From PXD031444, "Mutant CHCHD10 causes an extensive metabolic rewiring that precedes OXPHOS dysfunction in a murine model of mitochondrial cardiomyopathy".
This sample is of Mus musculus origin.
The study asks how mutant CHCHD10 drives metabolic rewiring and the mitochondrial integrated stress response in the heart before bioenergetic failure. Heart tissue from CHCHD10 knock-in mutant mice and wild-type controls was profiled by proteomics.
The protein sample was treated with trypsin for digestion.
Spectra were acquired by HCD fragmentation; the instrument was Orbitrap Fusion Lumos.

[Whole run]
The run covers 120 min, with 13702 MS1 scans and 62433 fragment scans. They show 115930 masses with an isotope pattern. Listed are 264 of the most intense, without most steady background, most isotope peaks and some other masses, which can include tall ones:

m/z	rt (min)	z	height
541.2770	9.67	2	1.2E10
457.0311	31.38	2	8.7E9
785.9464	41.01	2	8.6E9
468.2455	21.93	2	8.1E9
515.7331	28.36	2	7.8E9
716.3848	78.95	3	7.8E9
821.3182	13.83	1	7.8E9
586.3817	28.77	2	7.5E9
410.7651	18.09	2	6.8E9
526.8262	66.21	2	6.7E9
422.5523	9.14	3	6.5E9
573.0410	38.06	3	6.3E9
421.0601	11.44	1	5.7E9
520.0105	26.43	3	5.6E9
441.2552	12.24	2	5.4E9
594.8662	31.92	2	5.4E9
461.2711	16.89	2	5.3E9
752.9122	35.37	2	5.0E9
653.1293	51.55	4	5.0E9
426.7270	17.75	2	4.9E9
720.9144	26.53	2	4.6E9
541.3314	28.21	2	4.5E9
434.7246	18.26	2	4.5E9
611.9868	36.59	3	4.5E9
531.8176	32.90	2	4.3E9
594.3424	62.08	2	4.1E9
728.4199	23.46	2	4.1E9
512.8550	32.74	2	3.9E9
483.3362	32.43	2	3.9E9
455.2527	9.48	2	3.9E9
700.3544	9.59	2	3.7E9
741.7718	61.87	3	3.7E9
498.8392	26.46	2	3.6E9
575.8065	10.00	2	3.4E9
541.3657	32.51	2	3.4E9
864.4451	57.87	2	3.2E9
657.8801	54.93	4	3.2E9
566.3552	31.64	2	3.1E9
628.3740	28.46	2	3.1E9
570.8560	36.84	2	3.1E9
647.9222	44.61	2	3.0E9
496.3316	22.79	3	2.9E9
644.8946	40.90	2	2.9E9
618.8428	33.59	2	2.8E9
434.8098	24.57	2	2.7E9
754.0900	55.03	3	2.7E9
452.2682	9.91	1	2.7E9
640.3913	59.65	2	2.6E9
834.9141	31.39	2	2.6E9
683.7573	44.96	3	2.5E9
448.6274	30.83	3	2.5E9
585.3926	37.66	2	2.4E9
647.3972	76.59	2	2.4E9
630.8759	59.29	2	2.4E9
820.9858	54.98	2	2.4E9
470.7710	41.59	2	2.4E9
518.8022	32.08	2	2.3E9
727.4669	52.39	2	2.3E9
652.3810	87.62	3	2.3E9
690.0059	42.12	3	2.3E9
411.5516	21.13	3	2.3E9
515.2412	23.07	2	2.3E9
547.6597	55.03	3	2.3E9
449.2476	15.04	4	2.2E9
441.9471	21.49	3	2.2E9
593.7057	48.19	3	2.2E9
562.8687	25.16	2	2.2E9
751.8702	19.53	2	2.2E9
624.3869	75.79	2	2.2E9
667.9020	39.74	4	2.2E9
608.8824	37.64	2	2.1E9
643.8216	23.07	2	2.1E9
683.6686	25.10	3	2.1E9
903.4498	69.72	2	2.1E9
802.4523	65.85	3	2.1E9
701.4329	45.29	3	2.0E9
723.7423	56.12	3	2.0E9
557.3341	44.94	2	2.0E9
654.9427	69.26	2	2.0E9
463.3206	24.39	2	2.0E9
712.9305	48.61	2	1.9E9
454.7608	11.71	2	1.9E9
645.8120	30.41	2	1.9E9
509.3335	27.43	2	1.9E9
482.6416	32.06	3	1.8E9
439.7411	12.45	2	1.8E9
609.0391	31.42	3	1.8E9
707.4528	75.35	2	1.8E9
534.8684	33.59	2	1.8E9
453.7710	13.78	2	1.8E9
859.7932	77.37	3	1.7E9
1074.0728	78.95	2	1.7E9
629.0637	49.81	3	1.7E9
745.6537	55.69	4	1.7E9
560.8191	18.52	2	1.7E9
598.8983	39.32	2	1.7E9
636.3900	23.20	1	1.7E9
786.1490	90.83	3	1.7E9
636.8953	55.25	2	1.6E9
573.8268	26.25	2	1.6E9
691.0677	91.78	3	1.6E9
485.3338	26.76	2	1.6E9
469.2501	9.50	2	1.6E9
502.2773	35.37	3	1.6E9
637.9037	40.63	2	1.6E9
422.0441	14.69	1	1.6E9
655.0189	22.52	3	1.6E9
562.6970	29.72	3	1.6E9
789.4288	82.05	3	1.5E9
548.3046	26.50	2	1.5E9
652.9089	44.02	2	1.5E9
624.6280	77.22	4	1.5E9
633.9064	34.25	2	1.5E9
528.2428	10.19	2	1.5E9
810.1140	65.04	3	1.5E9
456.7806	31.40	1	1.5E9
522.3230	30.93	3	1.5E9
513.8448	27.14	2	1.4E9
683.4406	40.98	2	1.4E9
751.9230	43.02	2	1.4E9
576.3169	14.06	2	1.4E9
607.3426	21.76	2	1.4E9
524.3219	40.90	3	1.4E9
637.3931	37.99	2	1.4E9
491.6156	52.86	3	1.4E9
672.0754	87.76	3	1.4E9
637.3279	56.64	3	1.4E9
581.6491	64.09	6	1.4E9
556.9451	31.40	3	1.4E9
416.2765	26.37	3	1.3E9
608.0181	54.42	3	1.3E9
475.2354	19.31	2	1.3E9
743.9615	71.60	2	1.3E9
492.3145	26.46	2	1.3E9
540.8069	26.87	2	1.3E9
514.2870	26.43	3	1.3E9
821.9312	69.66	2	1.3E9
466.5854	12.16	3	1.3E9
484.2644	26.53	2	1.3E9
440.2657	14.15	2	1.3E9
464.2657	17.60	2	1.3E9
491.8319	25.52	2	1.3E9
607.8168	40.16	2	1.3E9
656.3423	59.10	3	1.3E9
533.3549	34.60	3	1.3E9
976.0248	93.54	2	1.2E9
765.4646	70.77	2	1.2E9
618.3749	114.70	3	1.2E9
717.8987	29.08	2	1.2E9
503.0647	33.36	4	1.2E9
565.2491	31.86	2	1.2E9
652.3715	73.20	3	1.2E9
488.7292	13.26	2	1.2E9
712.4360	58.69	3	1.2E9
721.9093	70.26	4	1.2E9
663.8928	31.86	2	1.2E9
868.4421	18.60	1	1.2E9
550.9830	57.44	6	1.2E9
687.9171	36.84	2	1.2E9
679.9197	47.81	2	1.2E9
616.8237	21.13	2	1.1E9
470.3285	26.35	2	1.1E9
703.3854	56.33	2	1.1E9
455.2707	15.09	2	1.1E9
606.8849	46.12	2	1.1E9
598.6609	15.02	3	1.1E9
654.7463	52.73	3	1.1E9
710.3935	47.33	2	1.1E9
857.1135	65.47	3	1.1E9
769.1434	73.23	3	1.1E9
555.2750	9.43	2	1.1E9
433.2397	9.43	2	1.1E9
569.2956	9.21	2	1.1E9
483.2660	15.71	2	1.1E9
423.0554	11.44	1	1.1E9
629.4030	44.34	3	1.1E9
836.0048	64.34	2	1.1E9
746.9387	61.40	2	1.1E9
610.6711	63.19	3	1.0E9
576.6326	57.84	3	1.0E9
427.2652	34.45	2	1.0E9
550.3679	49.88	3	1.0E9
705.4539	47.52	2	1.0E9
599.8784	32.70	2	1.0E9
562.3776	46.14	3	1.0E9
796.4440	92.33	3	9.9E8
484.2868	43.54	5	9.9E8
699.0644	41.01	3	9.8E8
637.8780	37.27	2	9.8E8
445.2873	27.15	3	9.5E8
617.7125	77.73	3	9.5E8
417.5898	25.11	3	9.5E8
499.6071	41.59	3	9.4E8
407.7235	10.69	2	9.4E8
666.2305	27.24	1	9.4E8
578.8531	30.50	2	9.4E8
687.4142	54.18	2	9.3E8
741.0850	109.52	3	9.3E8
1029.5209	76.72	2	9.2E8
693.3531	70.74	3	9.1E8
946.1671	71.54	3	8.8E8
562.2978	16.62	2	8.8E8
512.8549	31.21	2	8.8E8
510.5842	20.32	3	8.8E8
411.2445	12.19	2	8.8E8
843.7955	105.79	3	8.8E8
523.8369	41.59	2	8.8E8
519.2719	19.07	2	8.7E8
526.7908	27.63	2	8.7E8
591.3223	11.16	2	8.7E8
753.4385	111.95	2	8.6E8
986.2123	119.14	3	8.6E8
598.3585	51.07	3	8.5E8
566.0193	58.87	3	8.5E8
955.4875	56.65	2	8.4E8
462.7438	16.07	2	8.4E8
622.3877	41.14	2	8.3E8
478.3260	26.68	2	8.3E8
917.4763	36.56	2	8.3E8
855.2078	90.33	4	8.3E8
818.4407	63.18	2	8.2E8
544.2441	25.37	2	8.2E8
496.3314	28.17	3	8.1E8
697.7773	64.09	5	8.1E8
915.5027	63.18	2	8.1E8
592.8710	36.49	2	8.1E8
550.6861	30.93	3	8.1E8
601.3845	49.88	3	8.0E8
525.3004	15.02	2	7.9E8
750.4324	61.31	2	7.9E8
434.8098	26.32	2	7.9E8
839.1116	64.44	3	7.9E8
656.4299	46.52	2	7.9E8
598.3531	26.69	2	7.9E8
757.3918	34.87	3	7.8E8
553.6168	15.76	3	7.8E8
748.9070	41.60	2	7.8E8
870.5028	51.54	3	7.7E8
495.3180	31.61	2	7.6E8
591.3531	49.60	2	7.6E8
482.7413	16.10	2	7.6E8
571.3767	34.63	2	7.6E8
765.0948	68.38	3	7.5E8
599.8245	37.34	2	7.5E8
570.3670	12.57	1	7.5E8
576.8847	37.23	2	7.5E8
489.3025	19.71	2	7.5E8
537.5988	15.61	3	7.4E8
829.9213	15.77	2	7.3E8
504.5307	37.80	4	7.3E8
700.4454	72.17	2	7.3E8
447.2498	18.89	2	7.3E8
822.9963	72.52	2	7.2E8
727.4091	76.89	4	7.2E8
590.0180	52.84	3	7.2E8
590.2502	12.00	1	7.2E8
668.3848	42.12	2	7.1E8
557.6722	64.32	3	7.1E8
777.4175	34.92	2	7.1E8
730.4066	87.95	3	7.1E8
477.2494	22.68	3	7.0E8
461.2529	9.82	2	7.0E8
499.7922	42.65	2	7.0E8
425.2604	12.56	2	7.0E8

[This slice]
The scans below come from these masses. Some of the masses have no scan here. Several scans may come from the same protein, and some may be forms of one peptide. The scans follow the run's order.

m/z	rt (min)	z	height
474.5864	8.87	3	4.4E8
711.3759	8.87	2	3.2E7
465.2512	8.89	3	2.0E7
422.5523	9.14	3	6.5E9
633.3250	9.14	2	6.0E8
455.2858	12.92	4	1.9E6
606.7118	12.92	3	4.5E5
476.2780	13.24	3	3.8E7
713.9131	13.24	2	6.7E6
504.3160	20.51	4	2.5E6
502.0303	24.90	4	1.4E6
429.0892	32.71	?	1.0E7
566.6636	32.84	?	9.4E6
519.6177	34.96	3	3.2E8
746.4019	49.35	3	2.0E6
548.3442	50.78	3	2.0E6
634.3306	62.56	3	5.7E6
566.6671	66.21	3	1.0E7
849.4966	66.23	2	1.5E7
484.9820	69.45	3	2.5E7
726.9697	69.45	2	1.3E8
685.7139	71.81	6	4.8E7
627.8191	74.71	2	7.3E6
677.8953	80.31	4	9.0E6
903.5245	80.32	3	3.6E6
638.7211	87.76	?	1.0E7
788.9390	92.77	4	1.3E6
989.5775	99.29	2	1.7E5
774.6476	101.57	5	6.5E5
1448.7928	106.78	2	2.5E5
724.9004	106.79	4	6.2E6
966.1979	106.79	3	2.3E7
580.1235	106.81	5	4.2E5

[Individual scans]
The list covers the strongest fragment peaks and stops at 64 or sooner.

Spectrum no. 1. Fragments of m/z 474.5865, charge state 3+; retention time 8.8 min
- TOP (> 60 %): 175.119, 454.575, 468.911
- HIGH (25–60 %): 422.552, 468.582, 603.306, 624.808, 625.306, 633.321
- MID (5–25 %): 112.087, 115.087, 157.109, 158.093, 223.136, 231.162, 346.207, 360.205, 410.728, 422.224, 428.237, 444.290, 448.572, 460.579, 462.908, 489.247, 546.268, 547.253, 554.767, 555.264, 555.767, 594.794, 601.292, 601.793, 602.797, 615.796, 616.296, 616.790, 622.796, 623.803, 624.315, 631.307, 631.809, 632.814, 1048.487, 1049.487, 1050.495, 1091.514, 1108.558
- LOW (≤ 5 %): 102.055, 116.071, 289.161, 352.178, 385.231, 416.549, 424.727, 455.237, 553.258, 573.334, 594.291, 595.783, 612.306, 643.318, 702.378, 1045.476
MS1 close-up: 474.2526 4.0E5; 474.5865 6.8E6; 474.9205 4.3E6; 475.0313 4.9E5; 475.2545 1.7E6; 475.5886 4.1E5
Identified fragments: immonium E = 102.055; immonium R-NH3 = 112.087; y1-H2O = 157.109; y1-NH3 = 158.093; y1 = 175.119; y3^2+ = 223.136; b1^2+ = 231.162; y5^2+ = 352.178; b3^2+ = 360.205; b4^2+ = 424.727; y3-NH3 = 428.237; p-H2O^3+ = 468.582; p-NH3^3+ = 468.911; b5^2+ = 489.247; b6^2+ = 546.268; b2-NH3 = 573.334; b7^2+ = 624.315; b3-NH3 = 702.378
Matches:
  [+304.2071]-REEEENRR: secure

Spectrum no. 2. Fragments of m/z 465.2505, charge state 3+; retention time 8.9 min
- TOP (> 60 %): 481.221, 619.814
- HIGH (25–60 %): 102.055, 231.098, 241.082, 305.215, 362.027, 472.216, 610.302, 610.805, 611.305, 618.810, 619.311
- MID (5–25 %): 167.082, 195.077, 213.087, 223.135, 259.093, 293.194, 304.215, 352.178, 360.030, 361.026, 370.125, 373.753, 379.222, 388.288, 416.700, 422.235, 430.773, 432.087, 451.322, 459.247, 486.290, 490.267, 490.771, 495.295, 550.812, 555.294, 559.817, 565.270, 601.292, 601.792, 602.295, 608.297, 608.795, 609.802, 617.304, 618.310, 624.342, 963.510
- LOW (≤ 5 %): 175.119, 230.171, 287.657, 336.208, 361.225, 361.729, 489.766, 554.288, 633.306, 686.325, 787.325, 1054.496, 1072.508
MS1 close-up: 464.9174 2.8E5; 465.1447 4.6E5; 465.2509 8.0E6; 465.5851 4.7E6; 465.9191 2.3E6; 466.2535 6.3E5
Identified fragments: none made
Matches: unassigned

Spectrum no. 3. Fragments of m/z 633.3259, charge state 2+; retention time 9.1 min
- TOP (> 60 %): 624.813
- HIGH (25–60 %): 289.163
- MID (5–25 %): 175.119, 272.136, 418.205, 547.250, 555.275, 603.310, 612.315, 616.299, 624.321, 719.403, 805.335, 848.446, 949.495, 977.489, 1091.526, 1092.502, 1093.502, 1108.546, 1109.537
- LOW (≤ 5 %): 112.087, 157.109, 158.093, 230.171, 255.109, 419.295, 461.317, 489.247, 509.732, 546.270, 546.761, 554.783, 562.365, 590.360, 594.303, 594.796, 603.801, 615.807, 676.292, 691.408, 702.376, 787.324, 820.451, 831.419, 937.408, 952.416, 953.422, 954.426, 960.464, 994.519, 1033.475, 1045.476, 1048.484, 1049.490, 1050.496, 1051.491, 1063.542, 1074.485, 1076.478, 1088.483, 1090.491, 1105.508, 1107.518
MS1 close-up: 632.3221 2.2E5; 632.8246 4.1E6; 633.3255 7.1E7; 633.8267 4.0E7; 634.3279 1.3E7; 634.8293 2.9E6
Against scan 1, this peptide measures about 156.10 Da lighter. Shared peaks include scan 1's b5^2+, b6^2+ and y1.
Identified fragments: immonium R-NH3 = 112.087; y1-H2O = 157.109; y1-NH3 = 158.093; y1 = 175.119; y2-NH3 = 272.136; y2 = 289.163; y3 = 418.205; b1 = 461.317; b5^2+ = 489.247; b6^2+ = 546.270; y4 = 547.250; a2 = 562.365; b2 = 590.360; p-H2O^2+ = 624.321; p-NH3^2+ = 624.813; y5 = 676.292; a3 = 691.408; b3-NH3 = 702.376; b3 = 719.403; y6-H2O = 787.324; y6 = 805.335; a4 = 820.451; b4-NH3 = 831.419; b4 = 848.446; a5 = 949.495; b5-NH3 = 960.464; b5 = 977.489; a6 = 1063.542; b6 = 1091.526
Matches:
  [+304.2071]-REEEENR: secure

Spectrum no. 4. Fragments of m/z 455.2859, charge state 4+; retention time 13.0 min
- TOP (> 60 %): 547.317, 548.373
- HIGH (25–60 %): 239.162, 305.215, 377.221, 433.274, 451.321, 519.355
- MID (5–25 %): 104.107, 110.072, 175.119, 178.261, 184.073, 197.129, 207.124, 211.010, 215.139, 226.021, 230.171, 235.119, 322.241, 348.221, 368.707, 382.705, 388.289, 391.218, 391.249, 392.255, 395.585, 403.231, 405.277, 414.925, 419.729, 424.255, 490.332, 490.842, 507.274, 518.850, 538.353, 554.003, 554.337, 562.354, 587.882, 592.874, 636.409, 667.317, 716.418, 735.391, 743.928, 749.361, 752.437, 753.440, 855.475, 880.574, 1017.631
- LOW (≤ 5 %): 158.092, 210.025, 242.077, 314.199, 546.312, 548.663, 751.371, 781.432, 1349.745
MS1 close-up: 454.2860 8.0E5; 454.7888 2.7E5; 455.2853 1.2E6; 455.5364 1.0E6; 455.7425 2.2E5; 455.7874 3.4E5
Identified fragments: immonium H = 110.072; internal-PH-CO = 207.124; internal-PH = 235.119; intact tag = 305.215; b4-NH3^2+ = 382.705; b4^2+ = 391.218; y5^3+ = 392.255; a1 = 405.277; b5^2+ = 419.729; b6^3+ = 424.255; b1 = 433.274; y1 = 451.321; internal-GK[+304.2071] = 490.332; y3^2+ = 490.842; y4^2+ = 519.355; b2 = 547.317; y2 = 548.373; y5^2+ = 587.882; y6^2+ = 636.409; b4 = 781.432
Matches:
  [+304.2071]-QNPHGK[+304.2071]PK[+304.2071]: secure

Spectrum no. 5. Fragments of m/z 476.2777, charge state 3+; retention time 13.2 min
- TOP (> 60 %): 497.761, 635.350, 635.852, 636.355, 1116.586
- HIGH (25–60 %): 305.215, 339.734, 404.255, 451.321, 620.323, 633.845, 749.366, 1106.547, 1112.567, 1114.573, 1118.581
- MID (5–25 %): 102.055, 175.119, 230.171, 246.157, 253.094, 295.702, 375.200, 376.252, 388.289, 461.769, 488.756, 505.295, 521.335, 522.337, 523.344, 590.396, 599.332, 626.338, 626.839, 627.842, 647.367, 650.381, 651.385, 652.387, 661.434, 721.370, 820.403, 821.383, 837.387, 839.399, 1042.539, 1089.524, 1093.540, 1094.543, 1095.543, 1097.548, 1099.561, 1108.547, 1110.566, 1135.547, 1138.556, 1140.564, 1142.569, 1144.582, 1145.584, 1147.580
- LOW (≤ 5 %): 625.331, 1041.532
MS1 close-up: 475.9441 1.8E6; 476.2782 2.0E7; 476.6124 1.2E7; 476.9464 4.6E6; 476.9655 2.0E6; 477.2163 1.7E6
Identified fragments: immonium E = 102.055; y2-NH3^2+ = 295.702; intact tag = 305.215; y3^2+ = 339.734; b1 = 376.252; y4^2+ = 404.255; y1 = 451.321; y5^2+ = 461.769; b6^2+ = 488.756; b2 = 505.295; y2-NH3 = 590.396; b3 = 620.323; y3-NH3 = 661.434; a4 = 721.370; b4 = 749.366; b5 = 820.403
Matches:
  [+304.2071]-AEDEARK[+304.2071]: probable

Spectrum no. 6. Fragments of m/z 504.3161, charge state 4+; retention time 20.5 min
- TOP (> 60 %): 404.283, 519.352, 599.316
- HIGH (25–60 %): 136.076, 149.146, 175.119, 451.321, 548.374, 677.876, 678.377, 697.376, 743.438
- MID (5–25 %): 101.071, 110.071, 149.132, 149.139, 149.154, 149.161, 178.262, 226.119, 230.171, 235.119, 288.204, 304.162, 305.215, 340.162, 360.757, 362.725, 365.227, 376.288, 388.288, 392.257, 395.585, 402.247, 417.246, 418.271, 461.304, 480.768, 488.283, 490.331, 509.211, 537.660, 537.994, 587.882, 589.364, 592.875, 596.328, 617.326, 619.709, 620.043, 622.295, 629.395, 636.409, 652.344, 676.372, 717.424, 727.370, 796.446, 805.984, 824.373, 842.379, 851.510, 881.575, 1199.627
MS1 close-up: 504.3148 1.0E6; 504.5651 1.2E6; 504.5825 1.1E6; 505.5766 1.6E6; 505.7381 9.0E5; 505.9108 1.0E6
Against scan 4, this peptide measures about 196.12 Da heavier. The peaks in common include scan 4's y1, y2, y4^2+, y5^2+, y5^3+ and y6^2+. Shifted by that mass: that scan's b1 to 629.395 (b3 here), b2 to 743.438 (b4 here).
Identified fragments: immonium Q = 101.071; immonium H = 110.071; intact tag = 305.215; internal-PQN = 340.162; a1 = 376.288; y5^3+ = 392.257; b1 = 404.283; y1 = 451.321; b6-NH3^2+ = 480.768; y4^2+ = 519.352; y9^3+ = 537.660; y9^3+ M+1 = 537.994; y2 = 548.374; y5^2+ = 587.882; b3 = 629.395; y6^2+ = 636.409; b4 = 743.438; y9^2+ = 805.984
Matches:
  [+304.2071]-VPQNPHGK[+304.2071]PK[+304.2071]: secure

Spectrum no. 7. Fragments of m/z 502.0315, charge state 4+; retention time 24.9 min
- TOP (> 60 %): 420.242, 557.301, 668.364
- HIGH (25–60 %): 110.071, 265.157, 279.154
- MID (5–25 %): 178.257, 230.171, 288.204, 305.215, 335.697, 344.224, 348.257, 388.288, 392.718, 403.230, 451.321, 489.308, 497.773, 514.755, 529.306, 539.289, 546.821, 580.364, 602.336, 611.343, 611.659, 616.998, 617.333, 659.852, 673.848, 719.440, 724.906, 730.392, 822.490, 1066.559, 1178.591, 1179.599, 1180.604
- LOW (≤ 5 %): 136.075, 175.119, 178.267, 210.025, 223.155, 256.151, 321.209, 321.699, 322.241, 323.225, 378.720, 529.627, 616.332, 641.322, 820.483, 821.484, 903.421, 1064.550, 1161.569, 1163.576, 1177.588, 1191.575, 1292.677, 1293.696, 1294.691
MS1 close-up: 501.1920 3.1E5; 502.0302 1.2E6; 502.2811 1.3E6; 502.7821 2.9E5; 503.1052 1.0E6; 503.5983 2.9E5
Identified fragments: immonium H = 110.071; b2^2+ = 279.154; intact tag = 305.215; b3^2+ = 335.697; b4^2+ = 392.718; b1 = 420.242; y1 = 451.321; y5^2+ = 489.308; p-NH3^4+ = 497.773; b6^2+ = 514.755; a2 = 529.306; b2-H2O = 539.289; y6^2+ = 546.821; b2 = 557.301; y2 = 580.364; y7-H2O^2+ = 602.336; y7^2+ = 611.343; y8-NH3^2+ = 659.852; y8^2+ = 668.364; y3-NH3 = 719.440; y9^2+ = 724.906
Matches:
  [+304.2071]-DHLNEDQLREK[+304.2071]: secure

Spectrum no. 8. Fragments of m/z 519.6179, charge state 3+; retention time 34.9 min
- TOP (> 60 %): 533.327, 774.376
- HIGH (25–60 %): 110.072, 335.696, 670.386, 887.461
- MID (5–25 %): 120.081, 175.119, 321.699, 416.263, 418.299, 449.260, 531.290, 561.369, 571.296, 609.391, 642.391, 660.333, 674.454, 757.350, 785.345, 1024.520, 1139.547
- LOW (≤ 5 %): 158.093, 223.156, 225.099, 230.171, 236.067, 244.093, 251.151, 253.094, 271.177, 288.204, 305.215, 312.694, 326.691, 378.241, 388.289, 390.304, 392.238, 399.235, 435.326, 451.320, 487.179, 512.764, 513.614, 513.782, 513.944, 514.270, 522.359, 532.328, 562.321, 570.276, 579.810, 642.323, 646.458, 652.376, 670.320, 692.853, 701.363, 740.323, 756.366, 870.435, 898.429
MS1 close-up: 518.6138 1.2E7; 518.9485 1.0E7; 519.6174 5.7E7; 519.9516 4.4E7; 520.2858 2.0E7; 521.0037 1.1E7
Identified fragments: immonium H = 110.072; y1-NH3 = 158.093; y1 = 175.119; internal-HL-CO = 223.156; internal-DH-CO = 225.099; internal-NE = 244.093; internal-HL = 251.151; internal-DH = 253.094; y2-NH3 = 271.177; y2 = 288.204; intact tag = 305.215; b3-H2O^2+ = 326.691; b3^2+ = 335.696; a1 = 390.304; b4^2+ = 392.238; y3-NH3 = 399.235; y3 = 416.263; b1 = 418.299; b5^2+ = 449.260; internal-NEDQ = 487.179; y8^2+ = 512.764; p-H2O^3+ = 513.614; b6^2+ = 513.782; p-NH3^3+ = 513.944; y4 = 531.290; b2 = 533.327; y9^2+ = 570.276; b7^2+ = 571.296; y5-H2O = 642.323; a3 = 642.391; b3-H2O = 652.376; y5 = 660.333; b3 = 670.386; y6-H2O = 756.366; y6-NH3 = 757.350; y6 = 774.376; y7-NH3 = 870.435; y7 = 887.461; y8 = 1024.520; y9 = 1139.547
Matches:
  [+304.2071]-IDHLNEDQLR: secure

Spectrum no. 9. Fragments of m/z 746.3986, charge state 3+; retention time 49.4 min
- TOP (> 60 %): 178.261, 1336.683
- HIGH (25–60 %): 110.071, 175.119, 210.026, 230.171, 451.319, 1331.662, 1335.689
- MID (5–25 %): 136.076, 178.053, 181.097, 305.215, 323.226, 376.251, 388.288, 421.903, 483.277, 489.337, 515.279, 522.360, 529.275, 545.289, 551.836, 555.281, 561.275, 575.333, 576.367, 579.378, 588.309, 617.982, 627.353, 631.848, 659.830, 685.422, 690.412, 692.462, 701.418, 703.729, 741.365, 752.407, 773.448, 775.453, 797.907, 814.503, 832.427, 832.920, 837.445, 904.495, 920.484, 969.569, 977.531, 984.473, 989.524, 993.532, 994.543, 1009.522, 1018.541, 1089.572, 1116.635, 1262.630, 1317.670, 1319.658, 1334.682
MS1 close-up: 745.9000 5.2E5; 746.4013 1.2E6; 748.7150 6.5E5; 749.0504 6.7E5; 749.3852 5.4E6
Identified fragments: immonium H = 110.071; immonium Y = 136.076; intact tag = 305.215; b1 = 376.251; y1 = 451.319; b2 = 489.337; b7^2+ = 561.275; b3 = 576.367; y2 = 579.378; y8^2+ = 627.353; b4 = 690.412; y3 = 692.462; b5-CH4SO = 773.448; b5 = 837.445; b6-CH4SO = 920.484; y6 = 969.569; b6 = 984.473; y7 = 1116.635
Matches:
  [+304.2071]-ALSNM[+15.9949]M[+15.9949]HFGGYIQK[+304.2071]: secure

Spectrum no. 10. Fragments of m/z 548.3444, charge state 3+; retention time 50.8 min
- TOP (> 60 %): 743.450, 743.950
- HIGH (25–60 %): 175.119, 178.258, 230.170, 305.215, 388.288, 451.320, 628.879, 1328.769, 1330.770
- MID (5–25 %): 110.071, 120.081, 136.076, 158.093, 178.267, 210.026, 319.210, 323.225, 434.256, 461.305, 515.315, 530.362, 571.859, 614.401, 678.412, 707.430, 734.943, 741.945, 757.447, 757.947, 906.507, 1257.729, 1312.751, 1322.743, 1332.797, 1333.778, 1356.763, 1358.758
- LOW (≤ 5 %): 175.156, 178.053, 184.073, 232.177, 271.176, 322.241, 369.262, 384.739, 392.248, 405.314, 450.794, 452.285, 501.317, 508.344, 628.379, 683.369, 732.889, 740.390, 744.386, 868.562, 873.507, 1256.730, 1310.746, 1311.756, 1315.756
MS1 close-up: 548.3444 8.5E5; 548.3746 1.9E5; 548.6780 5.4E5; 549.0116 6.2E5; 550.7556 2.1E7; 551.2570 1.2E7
Identified fragments: immonium Y = 136.076; y1-NH3 = 158.093; y1 = 175.119; y2-NH3 = 271.176; intact tag = 305.215; b1^2+ = 369.262; b2^2+ = 450.794; y4 = 501.317; b3^2+ = 515.315; b4^2+ = 571.859; y5 = 614.401; b5^2+ = 628.879; b6^2+ = 678.412; y6 = 743.450; y7 = 906.507
Matches:
  [+304.2071]-K[+304.2071]YEINVLR: secure

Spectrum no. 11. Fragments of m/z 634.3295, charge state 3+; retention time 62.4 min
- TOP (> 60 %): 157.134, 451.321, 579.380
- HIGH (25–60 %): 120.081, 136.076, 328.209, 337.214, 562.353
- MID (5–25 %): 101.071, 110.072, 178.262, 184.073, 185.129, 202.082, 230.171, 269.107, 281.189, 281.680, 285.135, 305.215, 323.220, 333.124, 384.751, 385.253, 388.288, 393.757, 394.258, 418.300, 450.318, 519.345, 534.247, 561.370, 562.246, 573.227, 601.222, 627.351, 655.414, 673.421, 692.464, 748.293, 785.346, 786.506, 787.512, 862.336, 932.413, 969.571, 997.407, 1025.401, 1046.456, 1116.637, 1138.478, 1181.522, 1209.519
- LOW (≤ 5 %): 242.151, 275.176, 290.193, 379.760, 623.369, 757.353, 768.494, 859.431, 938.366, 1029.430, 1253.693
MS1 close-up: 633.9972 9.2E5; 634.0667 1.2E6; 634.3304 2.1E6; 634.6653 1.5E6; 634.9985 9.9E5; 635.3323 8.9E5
Relative to scan 9, the neutral mass is about 336.21 Da lighter. Recurring here: that scan's y1, y2, y3, y6, y7 and y8^2+.
Identified fragments: immonium Q = 101.071; immonium H = 110.072; immonium F = 120.081; immonium Y = 136.076; a2 = 157.134; internal-SN-H2O = 184.073; b2 = 185.129; internal-SN = 202.082; internal-IQ = 242.151; internal-MH = 269.107; y2-NH3^2+ = 281.680; internal-HF = 285.135; y2^2+ = 290.193; intact tag = 305.215; internal-SNM = 333.124; y1 = 451.321; y2-H2O = 561.370; y2-NH3 = 562.353; y2 = 579.380; y8^2+ = 627.351; y3 = 692.464; a7 = 757.353; b7 = 785.346; b8 = 932.413; y6 = 969.571; b10-NH3 = 1029.430; b10 = 1046.456; y7 = 1116.637; a11 = 1181.522; b11 = 1209.519; y8 = 1253.693
Matches:
  ALSNMMHFGGYIQK[+304.2071]: secure

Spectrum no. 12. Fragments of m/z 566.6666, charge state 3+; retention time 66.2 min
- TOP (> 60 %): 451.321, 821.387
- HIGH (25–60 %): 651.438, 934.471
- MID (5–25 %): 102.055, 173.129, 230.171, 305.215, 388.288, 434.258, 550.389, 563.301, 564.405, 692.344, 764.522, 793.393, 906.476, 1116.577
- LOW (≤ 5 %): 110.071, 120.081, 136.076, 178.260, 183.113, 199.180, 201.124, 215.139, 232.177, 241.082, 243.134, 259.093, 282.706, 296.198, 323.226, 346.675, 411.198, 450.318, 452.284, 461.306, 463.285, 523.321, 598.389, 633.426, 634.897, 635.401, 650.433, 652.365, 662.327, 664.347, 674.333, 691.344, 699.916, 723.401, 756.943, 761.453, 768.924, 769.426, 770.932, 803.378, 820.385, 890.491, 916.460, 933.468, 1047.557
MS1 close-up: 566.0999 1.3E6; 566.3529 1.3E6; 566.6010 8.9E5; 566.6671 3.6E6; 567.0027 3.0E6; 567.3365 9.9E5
Identified fragments: immonium E = 102.055; internal-IS-CO = 173.129; internal-IS-H2O = 183.113; internal-IS = 201.124; internal-EL-CO = 215.139; internal-EE-H2O = 241.082; internal-EL = 243.134; internal-EE = 259.093; y2^2+ = 282.706; intact tag = 305.215; b1 = 434.258; y1 = 451.321; b2 = 563.301; y2 = 564.405; y3-H2O = 633.426; y3 = 651.438; a3 = 664.347; b3-H2O = 674.333; b3 = 692.344; y4 = 764.522; a4 = 793.393; b4-H2O = 803.378; b4 = 821.387; a5 = 906.476; b5-H2O = 916.460; b5 = 934.471; b6 = 1047.557; b7-H2O = 1116.577
Matches:
  [+304.2071]-EEEELISLK[+304.2071]: secure

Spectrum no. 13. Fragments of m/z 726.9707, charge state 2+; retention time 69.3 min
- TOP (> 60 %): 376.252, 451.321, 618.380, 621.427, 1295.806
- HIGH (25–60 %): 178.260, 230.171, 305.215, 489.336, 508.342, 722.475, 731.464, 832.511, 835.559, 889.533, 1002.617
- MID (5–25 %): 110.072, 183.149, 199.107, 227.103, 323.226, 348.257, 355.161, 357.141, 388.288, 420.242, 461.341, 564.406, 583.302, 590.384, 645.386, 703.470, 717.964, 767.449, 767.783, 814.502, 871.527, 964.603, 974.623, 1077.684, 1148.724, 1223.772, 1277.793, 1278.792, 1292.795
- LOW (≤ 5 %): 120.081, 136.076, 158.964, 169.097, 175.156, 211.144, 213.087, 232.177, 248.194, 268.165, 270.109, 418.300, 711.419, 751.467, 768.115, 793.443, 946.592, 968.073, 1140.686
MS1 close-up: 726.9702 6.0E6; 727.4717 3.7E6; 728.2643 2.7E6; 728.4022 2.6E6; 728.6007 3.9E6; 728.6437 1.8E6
Identified fragments: intact tag = 305.215; a1 = 348.257; b1 = 376.252; y1 = 451.321; a2 = 461.341; b2 = 489.336; y2 = 564.406; a3 = 590.384; b3 = 618.380; y3 = 621.427; a4 = 703.470; p-H2O^2+ = 717.964; y4 = 722.475; b4 = 731.464; b5-H2O = 814.502; b5 = 832.511; y5 = 835.559; b6-H2O = 871.527; b6 = 889.533; y6-H2O = 946.592; y6 = 964.603; a7 = 974.623; b7 = 1002.617; y7 = 1077.684
Matches:
  [+304.2071]-ALELTGLK[+304.2071]: secure

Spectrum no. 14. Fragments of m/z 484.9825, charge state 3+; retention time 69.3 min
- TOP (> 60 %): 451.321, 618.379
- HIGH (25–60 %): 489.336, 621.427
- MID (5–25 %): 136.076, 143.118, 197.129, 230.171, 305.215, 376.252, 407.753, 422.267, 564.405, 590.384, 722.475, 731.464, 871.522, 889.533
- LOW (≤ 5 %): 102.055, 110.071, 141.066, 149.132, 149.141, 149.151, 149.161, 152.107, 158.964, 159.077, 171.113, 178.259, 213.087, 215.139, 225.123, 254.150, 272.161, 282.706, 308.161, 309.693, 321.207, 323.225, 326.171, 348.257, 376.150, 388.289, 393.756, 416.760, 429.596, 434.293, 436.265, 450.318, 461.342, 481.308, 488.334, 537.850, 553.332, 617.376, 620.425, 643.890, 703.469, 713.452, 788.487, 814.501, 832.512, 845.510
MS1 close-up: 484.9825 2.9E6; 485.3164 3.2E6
The same neutral mass as scan 13, at another charge and at about the same time. The peaks in common include scan 13's b3, b4, b5, b6, y1, y2, y3 and y4.
Identified fragments: immonium E = 102.055; internal-TG-H2O = 141.066; internal-GL-CO = 143.118; internal-TG = 159.077; internal-GL = 171.113; internal-LT-H2O = 197.129; internal-LT = 215.139; internal-LTG-H2O = 254.150; internal-LTG = 272.161; y2^2+ = 282.706; intact tag = 305.215; a1 = 348.257; b1 = 376.252; y1-NH3 = 434.293; y1 = 451.321; a2 = 461.342; b2 = 489.336; y2 = 564.405; a3 = 590.384; b3 = 618.379; y3 = 621.427; a4 = 703.469; b4-H2O = 713.452; y4 = 722.475; b4 = 731.464; b5-H2O = 814.501; b5 = 832.512; b6-H2O = 871.522; b6 = 889.533
Matches:
  [+304.2071]-ALELTGLK[+304.2071]: secure

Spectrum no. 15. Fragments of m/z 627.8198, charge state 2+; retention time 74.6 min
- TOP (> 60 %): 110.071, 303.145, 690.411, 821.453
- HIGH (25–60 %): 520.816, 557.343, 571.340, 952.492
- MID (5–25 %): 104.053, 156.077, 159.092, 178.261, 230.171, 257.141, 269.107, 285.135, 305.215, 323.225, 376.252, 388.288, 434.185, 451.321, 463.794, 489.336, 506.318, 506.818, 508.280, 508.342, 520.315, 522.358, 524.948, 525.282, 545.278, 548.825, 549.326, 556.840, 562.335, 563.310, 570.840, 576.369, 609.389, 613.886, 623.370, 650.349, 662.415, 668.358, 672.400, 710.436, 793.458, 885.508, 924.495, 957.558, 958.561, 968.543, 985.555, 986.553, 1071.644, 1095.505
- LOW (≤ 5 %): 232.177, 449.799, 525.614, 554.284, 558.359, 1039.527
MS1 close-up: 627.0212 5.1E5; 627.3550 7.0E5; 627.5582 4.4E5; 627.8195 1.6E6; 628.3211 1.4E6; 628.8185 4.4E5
Compared with scan 9, this peptide measures about 982.55 Da lighter. Recurring here: scan 9's b1, b2, b3 and b4.
Identified fragments: immonium M = 104.053; immonium H = 110.071; internal-MH = 269.107; y2-H2O = 285.135; y2 = 303.145; intact tag = 305.215; b1 = 376.252; y3 = 434.185; b2 = 489.336; b7^2+ = 545.278; b3-H2O = 558.359; b3 = 576.369; a4 = 662.415; b4-H2O = 672.400; b4 = 690.411; a5 = 793.458; b5 = 821.453; a6 = 924.495; b6 = 952.492
Matches:
  [+304.2071]-ALSNMMHF: secure

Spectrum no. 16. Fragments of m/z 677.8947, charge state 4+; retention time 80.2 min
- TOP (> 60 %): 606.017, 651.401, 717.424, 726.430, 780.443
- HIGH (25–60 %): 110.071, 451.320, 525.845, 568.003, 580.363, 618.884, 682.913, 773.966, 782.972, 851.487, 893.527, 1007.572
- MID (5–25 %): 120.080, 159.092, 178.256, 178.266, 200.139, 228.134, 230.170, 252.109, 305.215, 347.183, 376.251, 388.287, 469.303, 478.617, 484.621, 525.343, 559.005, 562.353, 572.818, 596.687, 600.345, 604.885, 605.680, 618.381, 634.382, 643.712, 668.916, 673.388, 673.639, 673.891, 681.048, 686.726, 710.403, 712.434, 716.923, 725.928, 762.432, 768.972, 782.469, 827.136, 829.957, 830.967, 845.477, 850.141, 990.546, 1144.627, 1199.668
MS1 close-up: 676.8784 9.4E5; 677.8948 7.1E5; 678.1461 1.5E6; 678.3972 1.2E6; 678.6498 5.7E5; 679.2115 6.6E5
Identified fragments: immonium H = 110.071; immonium W = 159.092; internal-NL-CO = 200.139; internal-NL = 228.134; internal-HN = 252.109; intact tag = 305.215; b1 = 376.251; y1 = 451.320; b3^2+ = 469.303; b4^2+ = 525.845; y2-H2O = 562.353; b9^3+ = 568.003; y7^2+ = 572.818; y2 = 580.363; b10^3+ = 606.017; b5^2+ = 618.884; b11^3+ = 643.712; y3 = 651.401; p-H2O^4+ = 673.388; p-NH3^4+ = 673.639; p-NH3^4+ M+1 = 673.891; b6^2+ = 682.913; b12^3+ = 686.726; b13^3+ = 710.403; b7-H2O^2+ = 717.424; b7^2+ = 726.430; y4-H2O = 762.432; b8-H2O^2+ = 773.966; y4 = 780.443; b8^2+ = 782.972; y5 = 893.527; y6-NH3 = 990.546; y6 = 1007.572; y7 = 1144.627
Matches:
  [+304.2071]-AK[+304.2071]ELWQSIHNLEAEK[+304.2071]: secure

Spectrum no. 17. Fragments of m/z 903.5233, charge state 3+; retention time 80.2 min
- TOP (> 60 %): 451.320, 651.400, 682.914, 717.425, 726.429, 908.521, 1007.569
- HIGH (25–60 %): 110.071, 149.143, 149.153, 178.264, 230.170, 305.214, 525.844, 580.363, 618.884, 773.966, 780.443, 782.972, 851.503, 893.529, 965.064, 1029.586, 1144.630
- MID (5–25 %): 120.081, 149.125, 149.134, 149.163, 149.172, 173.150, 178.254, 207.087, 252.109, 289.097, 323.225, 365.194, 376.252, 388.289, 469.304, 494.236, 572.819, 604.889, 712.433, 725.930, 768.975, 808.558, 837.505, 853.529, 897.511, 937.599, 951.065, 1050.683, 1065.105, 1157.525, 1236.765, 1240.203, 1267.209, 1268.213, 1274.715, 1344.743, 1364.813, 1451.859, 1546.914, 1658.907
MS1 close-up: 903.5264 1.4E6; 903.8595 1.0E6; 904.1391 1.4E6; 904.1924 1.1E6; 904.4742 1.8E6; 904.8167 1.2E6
The same neutral mass as scan 16, in a different charge state and at about the same time. The peaks in common include scan 16's y1, y2, y3, y4, y5, y6, y7 and y7^2+.
Identified fragments: immonium H = 110.071; internal-HN = 252.109; intact tag = 305.214; internal-IHN = 365.194; b1 = 376.252; y1 = 451.320; b3^2+ = 469.304; internal-HNLE = 494.236; b4^2+ = 525.844; y7^2+ = 572.819; y2 = 580.363; b5^2+ = 618.884; y3 = 651.400; b6^2+ = 682.914; b7-H2O^2+ = 717.425; b7^2+ = 726.429; b8-H2O^2+ = 773.966; y4 = 780.443; b8^2+ = 782.972; b2 = 808.558; b9^2+ = 851.503; y5 = 893.529; b10^2+ = 908.521; b3 = 937.599; b11^2+ = 965.064; y6 = 1007.569; b12^2+ = 1029.586; b4 = 1050.683; b13^2+ = 1065.105; y7 = 1144.630; b5 = 1236.765; y9 = 1344.743; b6 = 1364.813; b7 = 1451.859; b8-H2O = 1546.914
Matches:
  [+304.2071]-AK[+304.2071]ELWQSIHNLEAEK[+304.2071]: secure

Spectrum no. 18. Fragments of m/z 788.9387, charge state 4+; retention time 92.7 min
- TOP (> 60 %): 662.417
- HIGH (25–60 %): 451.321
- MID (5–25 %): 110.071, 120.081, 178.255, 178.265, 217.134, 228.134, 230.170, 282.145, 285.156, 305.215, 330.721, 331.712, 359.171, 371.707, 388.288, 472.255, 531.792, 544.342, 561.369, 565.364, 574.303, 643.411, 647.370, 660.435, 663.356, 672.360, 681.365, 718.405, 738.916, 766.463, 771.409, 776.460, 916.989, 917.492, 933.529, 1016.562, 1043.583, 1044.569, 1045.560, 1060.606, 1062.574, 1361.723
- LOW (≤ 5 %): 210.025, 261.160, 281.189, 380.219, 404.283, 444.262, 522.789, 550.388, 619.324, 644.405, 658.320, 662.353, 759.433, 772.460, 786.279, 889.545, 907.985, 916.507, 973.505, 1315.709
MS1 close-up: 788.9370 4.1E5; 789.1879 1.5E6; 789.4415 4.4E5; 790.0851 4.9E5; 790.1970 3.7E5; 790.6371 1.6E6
Identified fragments: immonium F = 120.081; internal-NL = 228.134; internal-LF = 261.160; b2^2+ = 281.189; internal-IGN = 285.156; intact tag = 305.215; b3^2+ = 330.721; y3^2+ = 331.712; internal-PFN = 359.171; y4-NH3^2+ = 380.219; y1 = 451.321; internal-PFNL = 472.255; b7-H2O^2+ = 522.789; b7^2+ = 531.792; b2-NH3 = 544.342; b2 = 561.369; y2 = 565.364; internal-PFNLF = 619.324; b3-NH3 = 643.411; y3-H2O = 644.405; internal-PTTPFN = 658.320; b3 = 660.435; y3 = 662.417; b10-H2O^2+ = 672.360; b10^2+ = 681.365; y4-NH3 = 759.433; b4-NH3 = 772.460; y4 = 776.460; y5 = 889.545; b14-H2O^2+ = 907.985; b6-NH3 = 916.507; b14^2+ = 916.989; b14^2+ M+1 = 917.492; b6 = 933.529; y7-NH3 = 1043.583; b7-H2O = 1044.569; b7-NH3 = 1045.560; y7 = 1060.606; b7 = 1062.574; b10 = 1361.723
Matches:
  QK[+304.2071]VEGSEPTTPFNLFIGNLNPNK[+304.2071]: secure

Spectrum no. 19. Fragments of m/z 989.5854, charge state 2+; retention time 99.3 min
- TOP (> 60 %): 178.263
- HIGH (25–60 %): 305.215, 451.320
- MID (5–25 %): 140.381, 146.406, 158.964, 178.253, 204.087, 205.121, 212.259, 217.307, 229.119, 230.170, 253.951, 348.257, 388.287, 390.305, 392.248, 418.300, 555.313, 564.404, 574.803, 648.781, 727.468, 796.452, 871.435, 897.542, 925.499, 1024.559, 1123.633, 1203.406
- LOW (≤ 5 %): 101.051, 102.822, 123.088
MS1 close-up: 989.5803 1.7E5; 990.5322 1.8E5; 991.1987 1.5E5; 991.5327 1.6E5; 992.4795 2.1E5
Identified fragments: intact tag = 305.215; b1 = 392.248; y1 = 451.320; b2 = 555.313; y2 = 564.404; y3 = 727.468; b4 = 796.452; b5 = 925.499; b6 = 1024.559; b7 = 1123.633
Matches:
  [+304.2071]-SYIQEVVQYIK[+304.2071]: secure

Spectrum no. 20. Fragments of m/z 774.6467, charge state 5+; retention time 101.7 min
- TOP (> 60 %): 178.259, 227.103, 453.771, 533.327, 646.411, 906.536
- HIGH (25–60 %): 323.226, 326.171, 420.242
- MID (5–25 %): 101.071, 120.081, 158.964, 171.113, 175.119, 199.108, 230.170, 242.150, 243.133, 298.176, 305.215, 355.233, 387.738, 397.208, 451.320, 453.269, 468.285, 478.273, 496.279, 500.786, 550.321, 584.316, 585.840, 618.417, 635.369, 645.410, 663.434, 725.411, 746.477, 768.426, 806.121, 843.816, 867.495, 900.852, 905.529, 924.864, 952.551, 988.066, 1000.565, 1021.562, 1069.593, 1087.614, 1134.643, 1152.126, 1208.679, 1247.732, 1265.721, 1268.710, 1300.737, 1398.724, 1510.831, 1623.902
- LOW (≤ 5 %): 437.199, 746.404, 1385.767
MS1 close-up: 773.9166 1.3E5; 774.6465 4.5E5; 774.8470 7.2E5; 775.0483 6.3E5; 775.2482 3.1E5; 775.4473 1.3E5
Identified fragments: none made
Matches: unassigned

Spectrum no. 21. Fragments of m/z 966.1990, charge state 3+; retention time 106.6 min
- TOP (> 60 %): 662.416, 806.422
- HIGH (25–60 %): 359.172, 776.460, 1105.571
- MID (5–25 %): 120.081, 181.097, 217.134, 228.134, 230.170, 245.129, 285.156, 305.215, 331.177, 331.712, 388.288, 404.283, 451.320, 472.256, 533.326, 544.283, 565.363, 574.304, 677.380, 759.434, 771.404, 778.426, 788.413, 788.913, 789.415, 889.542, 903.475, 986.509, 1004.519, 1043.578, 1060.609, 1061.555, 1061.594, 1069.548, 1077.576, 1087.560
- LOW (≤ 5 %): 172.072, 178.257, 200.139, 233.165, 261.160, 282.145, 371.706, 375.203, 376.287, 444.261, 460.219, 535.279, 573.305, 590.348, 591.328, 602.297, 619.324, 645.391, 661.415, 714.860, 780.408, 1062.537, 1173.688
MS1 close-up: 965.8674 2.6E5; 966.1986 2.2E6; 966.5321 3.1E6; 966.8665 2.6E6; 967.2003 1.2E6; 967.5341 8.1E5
Against scan 18, the neutral mass is about 256.15 Da lighter. Shared peaks include that scan's y1, y2, y3, y3^2+, y4, y5 and y7. Shifted by that mass: scan 18's b3 to 404.283 (b1 here), b6 to 677.380 (b4 here), b7 to 806.422 (b5 here), b10 to 1105.571 (b8 here).
Identified fragments: immonium F = 120.081; internal-GN = 172.072; internal-NL-CO = 200.139; internal-PF-CO = 217.134; internal-NL = 228.134; internal-LF-CO = 233.165; internal-PF = 245.129; internal-LF = 261.160; internal-IGN = 285.156; intact tag = 305.215; y3^2+ = 331.712; internal-PFN = 359.172; internal-FNL = 375.203; a1 = 376.287; b1 = 404.283; y1 = 451.320; internal-TPFN = 460.219; internal-PFNL = 472.256; b2 = 533.326; y2 = 565.363; b3 = 590.348; internal-PFNLF = 619.324; y3-NH3 = 645.391; y3 = 662.416; b4 = 677.380; y4-NH3 = 759.434; y4 = 776.460; a5 = 778.426; b5-H2O = 788.413; b5 = 806.422; y5 = 889.542; b6 = 903.475; b7-H2O = 986.509; b7 = 1004.519; y7-NH3 = 1043.578; y7 = 1060.609; a8 = 1077.576; b8-H2O = 1087.560; b8 = 1105.571; y8 = 1173.688
Matches:
  [+304.2071]-VEGSEPTTPFNLFIGNLNPNK[+304.2071]: secure

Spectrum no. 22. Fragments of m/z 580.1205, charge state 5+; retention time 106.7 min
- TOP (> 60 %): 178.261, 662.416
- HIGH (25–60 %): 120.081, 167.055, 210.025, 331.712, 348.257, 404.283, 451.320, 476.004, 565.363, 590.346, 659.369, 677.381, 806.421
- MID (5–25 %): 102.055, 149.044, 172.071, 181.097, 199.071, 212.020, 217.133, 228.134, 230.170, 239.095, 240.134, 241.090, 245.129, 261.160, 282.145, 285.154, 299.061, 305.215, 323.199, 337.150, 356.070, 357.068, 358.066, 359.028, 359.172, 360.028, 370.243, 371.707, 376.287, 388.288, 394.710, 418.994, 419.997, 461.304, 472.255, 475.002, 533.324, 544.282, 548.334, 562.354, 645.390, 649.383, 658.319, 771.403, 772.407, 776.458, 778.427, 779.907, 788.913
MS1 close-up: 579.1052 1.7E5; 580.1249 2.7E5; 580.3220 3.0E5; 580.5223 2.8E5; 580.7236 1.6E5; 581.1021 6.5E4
Same neutral mass as scan 21, in a different charge state and at about the same time. Recurring here: that scan's b3, b4, b5, y1, y2, y3, y3^2+ and y4.
Identified fragments: immonium E = 102.055; immonium F = 120.081; internal-GN = 172.071; internal-PF-CO = 217.133; internal-NL = 228.134; internal-PF = 245.129; internal-LF = 261.160; internal-IGN = 285.154; intact tag = 305.215; y3-NH3^2+ = 323.199; y3^2+ = 331.712; internal-PFN = 359.172; a1 = 376.287; b1 = 404.283; y1 = 451.320; internal-PFNL = 472.255; b2 = 533.324; y2-NH3 = 548.334; a3 = 562.354; y2 = 565.363; b3 = 590.346; y3-NH3 = 645.390; a4 = 649.383; internal-PTTPFN = 658.319; b4-H2O = 659.369; y3 = 662.416; b4 = 677.381; y4 = 776.458; a5 = 778.427; b5 = 806.421
Matches:
  [+304.2071]-VEGSEPTTPFNLFIGNLNPNK[+304.2071]: probable

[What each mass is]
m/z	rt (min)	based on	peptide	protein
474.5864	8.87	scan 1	[+304.2071]-REEEENRR	Tnnt2
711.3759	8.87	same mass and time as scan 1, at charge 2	[+304.2071]-REEEENRR	Tnnt2
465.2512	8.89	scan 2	unknown	-
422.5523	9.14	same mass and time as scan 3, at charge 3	[+304.2071]-REEEENR	Tnnt2 (or a close relative)
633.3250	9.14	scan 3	[+304.2071]-REEEENR	Tnnt2 (or a close relative)
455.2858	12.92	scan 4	[+304.2071]-QNPHGK[+304.2071]PK[+304.2071]	Ncl
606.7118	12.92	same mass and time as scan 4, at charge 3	[+304.2071]-QNPHGK[+304.2071]PK[+304.2071]	Ncl
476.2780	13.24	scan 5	[+304.2071]-AEDEARK[+304.2071]	Tnnt2
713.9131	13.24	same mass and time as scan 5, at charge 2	[+304.2071]-AEDEARK[+304.2071]	Tnnt2
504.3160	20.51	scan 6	[+304.2071]-VPQNPHGK[+304.2071]PK[+304.2071]	Ncl
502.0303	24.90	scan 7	[+304.2071]-DHLNEDQLREK[+304.2071]	Tnnt2
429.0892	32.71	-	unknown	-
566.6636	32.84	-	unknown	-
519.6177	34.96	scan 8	[+304.2071]-IDHLNEDQLR	Tnnt2
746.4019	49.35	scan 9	[+304.2071]-ALSNM[+15.9949]M[+15.9949]HFGGYIQK[+304.2071]	Tnnt2
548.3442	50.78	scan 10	[+304.2071]-K[+304.2071]YEINVLR	Tnnt2
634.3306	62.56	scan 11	ALSNMMHFGGYIQK[+304.2071]	Tnnt2
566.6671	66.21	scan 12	[+304.2071]-EEEELISLK[+304.2071]	Tnnt2
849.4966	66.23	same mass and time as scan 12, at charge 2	[+304.2071]-EEEELISLK[+304.2071]	Tnnt2
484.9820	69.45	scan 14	[+304.2071]-ALELTGLK[+304.2071]	Ncl
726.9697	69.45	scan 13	[+304.2071]-ALELTGLK[+304.2071]	Ncl
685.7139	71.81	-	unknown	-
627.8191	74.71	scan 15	[+304.2071]-ALSNMMHF	Tnnt2
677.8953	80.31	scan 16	[+304.2071]-AK[+304.2071]ELWQSIHNLEAEK[+304.2071]	Tnnt2
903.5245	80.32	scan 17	[+304.2071]-AK[+304.2071]ELWQSIHNLEAEK[+304.2071]	Tnnt2
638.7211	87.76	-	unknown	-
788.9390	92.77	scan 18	QK[+304.2071]VEGSEPTTPFNLFIGNLNPNK[+304.2071]	Ncl
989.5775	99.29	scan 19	[+304.2071]-SYIQEVVQYIK[+304.2071]	Plcb1
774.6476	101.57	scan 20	unknown	-
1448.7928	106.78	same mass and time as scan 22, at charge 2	[+304.2071]-VEGSEPTTPFNLFIGNLNPNK[+304.2071]	Ncl
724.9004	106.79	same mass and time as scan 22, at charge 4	[+304.2071]-VEGSEPTTPFNLFIGNLNPNK[+304.2071]	Ncl
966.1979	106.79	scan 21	[+304.2071]-VEGSEPTTPFNLFIGNLNPNK[+304.2071]	Ncl
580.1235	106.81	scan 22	[+304.2071]-VEGSEPTTPFNLFIGNLNPNK[+304.2071]	Ncl

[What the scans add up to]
- Scans 1, 3, 5, 7, 8, 9, 10, 11, 12, 15, 16 and 17: 10 peptides of Troponin T, cardiac muscle (Tnnt2, P50752). These scans cover residues 129-137, 172-179, 181-187, 190-203, 234-260 and 271-278 of its 301 residues. 1 of the peptides could also come from a close relative.
- Scans 4, 6, 13, 14, 18, 21 and 22: 5 peptides of Nucleolin (Ncl, P09405). These scans cover residues 298-320, 365-372 and 515-524 of its 707 residues.